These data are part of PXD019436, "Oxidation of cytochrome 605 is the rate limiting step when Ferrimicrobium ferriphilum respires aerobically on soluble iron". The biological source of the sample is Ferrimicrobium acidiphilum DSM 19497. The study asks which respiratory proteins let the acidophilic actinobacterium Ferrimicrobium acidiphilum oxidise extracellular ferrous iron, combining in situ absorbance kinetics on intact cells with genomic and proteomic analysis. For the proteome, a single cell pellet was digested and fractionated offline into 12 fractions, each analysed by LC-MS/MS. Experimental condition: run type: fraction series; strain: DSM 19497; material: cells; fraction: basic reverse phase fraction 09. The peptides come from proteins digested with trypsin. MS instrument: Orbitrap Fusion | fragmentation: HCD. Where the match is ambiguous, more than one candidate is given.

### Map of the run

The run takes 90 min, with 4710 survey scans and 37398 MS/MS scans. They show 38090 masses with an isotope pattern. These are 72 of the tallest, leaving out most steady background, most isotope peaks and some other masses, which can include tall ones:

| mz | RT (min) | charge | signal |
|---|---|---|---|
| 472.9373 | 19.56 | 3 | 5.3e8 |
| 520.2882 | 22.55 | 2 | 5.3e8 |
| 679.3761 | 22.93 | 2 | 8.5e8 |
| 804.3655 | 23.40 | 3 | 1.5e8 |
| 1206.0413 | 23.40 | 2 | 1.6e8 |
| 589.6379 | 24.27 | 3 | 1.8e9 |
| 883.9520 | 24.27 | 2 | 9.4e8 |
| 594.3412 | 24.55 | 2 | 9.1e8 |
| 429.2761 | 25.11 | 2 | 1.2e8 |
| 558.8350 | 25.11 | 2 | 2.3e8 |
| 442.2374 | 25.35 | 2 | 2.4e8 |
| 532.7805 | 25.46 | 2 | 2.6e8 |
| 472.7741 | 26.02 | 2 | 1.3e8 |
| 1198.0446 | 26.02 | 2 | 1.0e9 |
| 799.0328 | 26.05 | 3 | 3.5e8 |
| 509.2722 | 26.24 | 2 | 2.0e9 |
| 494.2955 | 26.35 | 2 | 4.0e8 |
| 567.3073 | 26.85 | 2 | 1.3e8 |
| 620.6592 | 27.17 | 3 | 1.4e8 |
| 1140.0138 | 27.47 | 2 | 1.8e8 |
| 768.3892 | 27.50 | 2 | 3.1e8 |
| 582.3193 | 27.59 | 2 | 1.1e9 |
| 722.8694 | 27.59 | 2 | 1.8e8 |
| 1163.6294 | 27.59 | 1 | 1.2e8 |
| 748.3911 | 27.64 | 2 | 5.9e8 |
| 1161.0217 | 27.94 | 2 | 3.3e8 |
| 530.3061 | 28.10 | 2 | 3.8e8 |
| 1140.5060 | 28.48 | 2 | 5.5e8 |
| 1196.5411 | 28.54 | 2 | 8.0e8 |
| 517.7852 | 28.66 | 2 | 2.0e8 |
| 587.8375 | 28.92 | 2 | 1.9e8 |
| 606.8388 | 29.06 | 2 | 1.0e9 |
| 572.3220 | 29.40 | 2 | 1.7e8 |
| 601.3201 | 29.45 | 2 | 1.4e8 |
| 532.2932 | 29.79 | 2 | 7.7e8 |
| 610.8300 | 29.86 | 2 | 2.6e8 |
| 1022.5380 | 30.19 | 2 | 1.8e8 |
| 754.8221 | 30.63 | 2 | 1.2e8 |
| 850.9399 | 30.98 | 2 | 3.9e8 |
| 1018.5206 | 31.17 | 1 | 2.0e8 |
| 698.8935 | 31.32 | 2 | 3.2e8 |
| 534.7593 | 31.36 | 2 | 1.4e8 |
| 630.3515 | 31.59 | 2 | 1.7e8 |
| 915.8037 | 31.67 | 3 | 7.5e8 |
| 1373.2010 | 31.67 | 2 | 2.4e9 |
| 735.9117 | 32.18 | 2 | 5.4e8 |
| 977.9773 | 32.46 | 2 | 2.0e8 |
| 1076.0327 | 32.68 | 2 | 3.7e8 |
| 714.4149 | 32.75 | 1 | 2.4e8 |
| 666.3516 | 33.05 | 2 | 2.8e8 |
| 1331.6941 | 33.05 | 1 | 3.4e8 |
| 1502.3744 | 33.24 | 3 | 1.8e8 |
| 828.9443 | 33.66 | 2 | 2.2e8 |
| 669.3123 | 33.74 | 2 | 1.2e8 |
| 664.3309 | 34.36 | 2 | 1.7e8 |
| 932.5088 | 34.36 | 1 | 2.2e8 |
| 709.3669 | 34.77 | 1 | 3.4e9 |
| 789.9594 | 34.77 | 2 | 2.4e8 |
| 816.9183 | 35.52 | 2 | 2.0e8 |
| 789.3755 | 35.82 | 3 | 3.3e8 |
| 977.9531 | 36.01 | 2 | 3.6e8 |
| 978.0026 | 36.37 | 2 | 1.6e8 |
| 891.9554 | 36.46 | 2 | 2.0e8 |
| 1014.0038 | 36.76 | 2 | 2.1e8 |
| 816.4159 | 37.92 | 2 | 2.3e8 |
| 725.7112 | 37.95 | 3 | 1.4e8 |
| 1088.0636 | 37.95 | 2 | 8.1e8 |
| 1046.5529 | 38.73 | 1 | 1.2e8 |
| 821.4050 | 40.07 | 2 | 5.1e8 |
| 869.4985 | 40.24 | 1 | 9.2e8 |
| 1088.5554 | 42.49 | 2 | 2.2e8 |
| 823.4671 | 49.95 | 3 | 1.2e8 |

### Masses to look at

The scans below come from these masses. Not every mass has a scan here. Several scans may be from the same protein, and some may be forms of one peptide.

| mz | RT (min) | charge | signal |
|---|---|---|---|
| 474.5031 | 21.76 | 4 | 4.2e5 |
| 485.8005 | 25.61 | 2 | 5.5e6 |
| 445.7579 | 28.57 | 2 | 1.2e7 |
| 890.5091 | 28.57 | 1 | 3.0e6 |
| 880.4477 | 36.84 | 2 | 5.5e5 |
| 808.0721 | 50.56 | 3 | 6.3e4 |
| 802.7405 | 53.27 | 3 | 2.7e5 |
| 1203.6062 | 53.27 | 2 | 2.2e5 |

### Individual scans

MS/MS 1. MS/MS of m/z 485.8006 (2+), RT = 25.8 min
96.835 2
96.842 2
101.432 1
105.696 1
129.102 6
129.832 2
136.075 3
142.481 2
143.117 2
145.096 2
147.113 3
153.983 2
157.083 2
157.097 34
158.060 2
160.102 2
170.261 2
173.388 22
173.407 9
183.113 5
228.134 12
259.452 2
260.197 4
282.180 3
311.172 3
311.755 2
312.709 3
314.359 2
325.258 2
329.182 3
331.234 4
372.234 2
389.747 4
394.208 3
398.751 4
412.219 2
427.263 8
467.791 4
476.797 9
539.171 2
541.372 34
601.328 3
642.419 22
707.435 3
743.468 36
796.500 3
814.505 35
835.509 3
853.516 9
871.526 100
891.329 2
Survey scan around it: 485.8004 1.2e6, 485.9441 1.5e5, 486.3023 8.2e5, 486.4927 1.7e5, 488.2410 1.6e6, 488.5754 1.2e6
First choice: VGATTPLALK
Confidence: almost certain, 99%
Ions assigned: 129.102 (a2), 147.113 (y1), 157.097 (b2), 228.134 (b3), 260.197 (y2), 282.180 (PLA internal), 311.172 (b4-18), 312.709 (y6-18^2), 329.182 (b4), 331.234 (y3), 372.234 (y7^2), 398.751 (y8-18^2), 412.219 (b5-18), 427.263 (y9-18^2), 476.797 (precursor-18^2), 541.372 (y5), 642.419 (y6), 743.468 (y7), 796.500 (y8-18), 814.505 (y8), 853.516 (y9-18), 871.526 (y9)

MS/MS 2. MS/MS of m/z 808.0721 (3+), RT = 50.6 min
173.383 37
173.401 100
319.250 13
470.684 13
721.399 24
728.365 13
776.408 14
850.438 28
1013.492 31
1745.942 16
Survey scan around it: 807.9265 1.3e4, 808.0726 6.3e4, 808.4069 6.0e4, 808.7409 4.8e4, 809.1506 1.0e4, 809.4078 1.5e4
First choice: FAPSPLYTSFAQVYEGVM(ox)ALSK
Confidence: about even, 60%
Ions assigned: 721.399 (y7), 776.408 (b7), 850.438 (y8), 1013.492 (y9)

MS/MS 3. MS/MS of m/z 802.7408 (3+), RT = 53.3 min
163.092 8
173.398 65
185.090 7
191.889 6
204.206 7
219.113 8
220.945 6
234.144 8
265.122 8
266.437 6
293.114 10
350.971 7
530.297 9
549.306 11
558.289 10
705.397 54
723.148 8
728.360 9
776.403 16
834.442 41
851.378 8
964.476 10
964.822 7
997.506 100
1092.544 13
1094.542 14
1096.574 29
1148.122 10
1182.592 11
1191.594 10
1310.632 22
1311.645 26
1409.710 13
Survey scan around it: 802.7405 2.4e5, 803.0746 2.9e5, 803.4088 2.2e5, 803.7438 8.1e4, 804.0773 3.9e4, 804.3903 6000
First choice: FAPSPLYTSFAQVYEGVMALSK
Confidence: highly likely, 90%
Ions assigned: 219.113 (b2), 234.144 (y2), 293.114 (YE internal), 549.306 (y5), 558.289 (PSPLY internal), 705.397 (y7), 776.403 (b7), 834.442 (y8), 964.476 (b9), 997.506 (y9), 1094.542 (y20^2), 1096.574 (y10), 1182.592 (b11), 1310.632 (b12), 1311.645 (b12 iso1), 1409.710 (b13)

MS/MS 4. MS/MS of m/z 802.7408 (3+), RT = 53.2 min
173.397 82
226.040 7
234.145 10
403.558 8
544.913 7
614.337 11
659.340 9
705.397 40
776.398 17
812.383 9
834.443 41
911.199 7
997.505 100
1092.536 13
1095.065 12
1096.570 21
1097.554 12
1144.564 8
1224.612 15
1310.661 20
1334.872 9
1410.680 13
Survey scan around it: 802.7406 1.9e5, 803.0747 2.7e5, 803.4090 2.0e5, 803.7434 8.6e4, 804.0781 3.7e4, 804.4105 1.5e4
Same precursor as scan 3 and at about the same time. The peaks in common include that scan's b7, y2, y7, y8, y9 and y10.
First choice: FAPSPLYTSFAQVYEGVMALSK
Confidence: highly likely, 90%
Ions assigned: 234.145 (y2), 659.340 (PSPLYT internal), 705.397 (y7), 776.398 (b7), 834.443 (y8), 997.505 (y9), 1096.570 (y10)

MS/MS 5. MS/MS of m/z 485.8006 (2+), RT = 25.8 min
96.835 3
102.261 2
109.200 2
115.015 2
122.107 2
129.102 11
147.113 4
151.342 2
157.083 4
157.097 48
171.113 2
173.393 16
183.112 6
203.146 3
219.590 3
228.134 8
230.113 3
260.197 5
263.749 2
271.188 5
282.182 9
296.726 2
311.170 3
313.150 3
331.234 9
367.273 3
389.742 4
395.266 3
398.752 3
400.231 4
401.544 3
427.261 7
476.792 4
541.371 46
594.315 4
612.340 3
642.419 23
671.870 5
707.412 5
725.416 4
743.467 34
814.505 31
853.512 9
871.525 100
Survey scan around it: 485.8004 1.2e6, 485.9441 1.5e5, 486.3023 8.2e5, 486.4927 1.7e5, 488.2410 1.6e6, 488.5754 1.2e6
The same precursor as scan 1 and at about the same time. Shared peaks include that scan's y1, y2, y3, y5, y6, y7, y8 and y9.
First choice: VGATTPLALK
Confidence: almost certain, 99%
Ions assigned: 129.102 (a2), 147.113 (y1), 157.097 (b2), 228.134 (b3), 230.113 (GAT internal), 260.197 (y2), 271.188 (y5^2), 282.182 (PLA internal), 311.170 (b4-18), 331.234 (y3), 395.266 (PLAL internal), 398.752 (y8-18^2), 427.261 (y9-18^2), 476.792 (precursor-18^2), 541.371 (y5), 642.419 (y6), 743.467 (y7), 814.505 (y8), 853.512 (y9-18), 871.525 (y9)

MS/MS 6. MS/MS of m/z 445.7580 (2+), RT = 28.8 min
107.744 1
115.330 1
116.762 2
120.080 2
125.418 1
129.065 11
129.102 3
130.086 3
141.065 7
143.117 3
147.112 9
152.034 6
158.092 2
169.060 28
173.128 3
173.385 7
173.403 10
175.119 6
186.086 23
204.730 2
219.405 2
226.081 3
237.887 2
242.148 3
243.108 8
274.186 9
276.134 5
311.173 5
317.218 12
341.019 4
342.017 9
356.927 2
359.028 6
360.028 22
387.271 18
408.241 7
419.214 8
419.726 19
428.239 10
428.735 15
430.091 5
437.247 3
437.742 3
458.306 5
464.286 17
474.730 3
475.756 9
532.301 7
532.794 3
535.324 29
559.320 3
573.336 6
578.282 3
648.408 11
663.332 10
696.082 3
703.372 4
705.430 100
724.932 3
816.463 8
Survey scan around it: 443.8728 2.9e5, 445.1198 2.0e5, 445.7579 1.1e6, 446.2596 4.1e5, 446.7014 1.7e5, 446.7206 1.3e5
First choice: GQGLAFGIK
Confidence: almost certain, 99%
Ions assigned: 120.080 (imm(F)), 129.102 (y1-18), 130.086 (y1-17), 147.112 (y1), 158.092 (a2), 169.060 (b2-17), 186.086 (b2), 226.081 (b3-17), 242.148 (GLA internal), 243.108 (b3), 276.134 (AFG internal), 317.218 (y3), 437.247 (precursor-17^2), 464.286 (y4), 535.324 (y5), 648.408 (y6), 705.430 (y7), 816.463 (y8-17)

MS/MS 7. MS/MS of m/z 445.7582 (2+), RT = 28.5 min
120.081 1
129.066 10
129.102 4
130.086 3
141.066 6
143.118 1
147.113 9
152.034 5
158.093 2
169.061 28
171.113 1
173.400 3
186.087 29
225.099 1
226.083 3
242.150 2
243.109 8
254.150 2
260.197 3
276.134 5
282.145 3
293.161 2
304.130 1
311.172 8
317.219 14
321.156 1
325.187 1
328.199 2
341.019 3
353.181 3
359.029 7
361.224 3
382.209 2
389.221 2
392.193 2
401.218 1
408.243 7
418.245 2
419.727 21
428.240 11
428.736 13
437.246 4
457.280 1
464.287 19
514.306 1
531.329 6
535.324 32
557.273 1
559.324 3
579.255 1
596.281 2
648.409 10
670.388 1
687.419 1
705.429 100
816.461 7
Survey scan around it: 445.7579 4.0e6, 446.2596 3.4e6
Same precursor as scan 6 and at about the same time. Recurring here: that scan's b2, b3, y1, y3, y4, y5, y6 and y7.
First choice: GQGLAFGIK
Confidence: almost certain, 99%
Ions assigned: 120.081 (imm(F)), 129.102 (y1-18), 130.086 (y1-17), 143.118 (GL-28 internal), 147.113 (y1), 158.093 (a2), 169.061 (b2-17), 171.113 (GL internal), 186.087 (b2), 225.099 (b3-18), 226.083 (b3-17), 242.150 (GLA internal), 243.109 (b3), 260.197 (y2), 276.134 (AFG internal), 317.219 (y3), 389.221 (GLAF internal), 437.246 (precursor-17^2), 464.287 (y4), 535.324 (y5), 557.273 (b6-17), 648.409 (y6), 705.429 (y7), 816.461 (y8-17)

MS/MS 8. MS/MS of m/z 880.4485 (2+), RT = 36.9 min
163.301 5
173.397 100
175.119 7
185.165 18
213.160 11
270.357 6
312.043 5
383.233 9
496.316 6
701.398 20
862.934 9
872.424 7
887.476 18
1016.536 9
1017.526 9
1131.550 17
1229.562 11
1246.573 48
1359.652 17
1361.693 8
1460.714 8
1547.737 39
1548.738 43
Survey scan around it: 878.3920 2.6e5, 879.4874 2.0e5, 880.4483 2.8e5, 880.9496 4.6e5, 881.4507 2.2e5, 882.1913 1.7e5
First choice: IVSTIDDEWGNELIR
Confidence: almost certain, 99%
Ions assigned: 175.119 (y1), 185.165 (a2), 213.160 (b2), 383.233 (b4-18), 496.316 (b5-18), 701.398 (y6), 887.476 (y7), 1131.550 (y9), 1229.562 (y10-17), 1246.573 (y10), 1359.652 (y11), 1460.714 (y12), 1547.737 (y13), 1548.738 (y13 iso1)

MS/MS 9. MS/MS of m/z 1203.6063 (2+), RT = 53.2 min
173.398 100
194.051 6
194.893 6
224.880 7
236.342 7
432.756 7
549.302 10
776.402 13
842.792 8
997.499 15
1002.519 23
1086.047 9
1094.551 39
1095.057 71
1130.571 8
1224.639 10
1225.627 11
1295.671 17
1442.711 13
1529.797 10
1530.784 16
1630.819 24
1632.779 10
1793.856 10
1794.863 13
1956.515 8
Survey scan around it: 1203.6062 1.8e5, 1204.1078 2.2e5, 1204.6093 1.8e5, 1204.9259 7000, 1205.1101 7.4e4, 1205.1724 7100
The same neutral mass as scan 3, at another charge and at about the same time. Shared peaks include that scan's b7, y5, y9 and y20^2.
First choice: FAPSPLYTSFAQVYEGVMALSK
Confidence: highly likely, 90%
Ions assigned: 549.302 (y5), 776.402 (b7), 997.499 (y9), 1002.519 (y18^2), 1086.047 (y20-17^2), 1094.551 (y20^2), 1095.057 (y20^2 iso1), 1224.639 (y11), 1295.671 (y12), 1442.711 (y13), 1529.797 (y14), 1630.819 (y15), 1793.856 (y16), 1794.863 (y16 iso1)

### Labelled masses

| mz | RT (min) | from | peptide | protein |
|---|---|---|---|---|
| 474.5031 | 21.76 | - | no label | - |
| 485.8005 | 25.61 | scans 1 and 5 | VGATTPLALK | Rod shape-determining protein MreD (A0A0D8FYG7) |
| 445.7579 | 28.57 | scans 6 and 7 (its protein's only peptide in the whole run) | GQGLAFGIK | Major facilitator superfamily protein (A0A0D8FUX4) (rests on one peptide) |
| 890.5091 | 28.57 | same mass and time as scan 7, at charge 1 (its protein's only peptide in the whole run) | GQGLAFGIK | Major facilitator superfamily protein (A0A0D8FUX4) (rests on one peptide) |
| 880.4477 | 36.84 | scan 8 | IVSTIDDEWGNELIR | kynU |
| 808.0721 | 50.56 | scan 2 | FAPSPLYTSFAQVYEGVM(ox)ALSK (uncertain) | kynU, if the peptide is right |
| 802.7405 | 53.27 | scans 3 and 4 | FAPSPLYTSFAQVYEGVMALSK | kynU |
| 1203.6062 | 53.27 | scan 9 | FAPSPLYTSFAQVYEGVMALSK | kynU |

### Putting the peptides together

- Scans 3, 4, 8 and 9: 2 peptides of Kynureninase (kynU, A0A0D8FX77). These scans cover residues 50-64 and 379-400 of its 404 residues. Scan 2 may belong here too.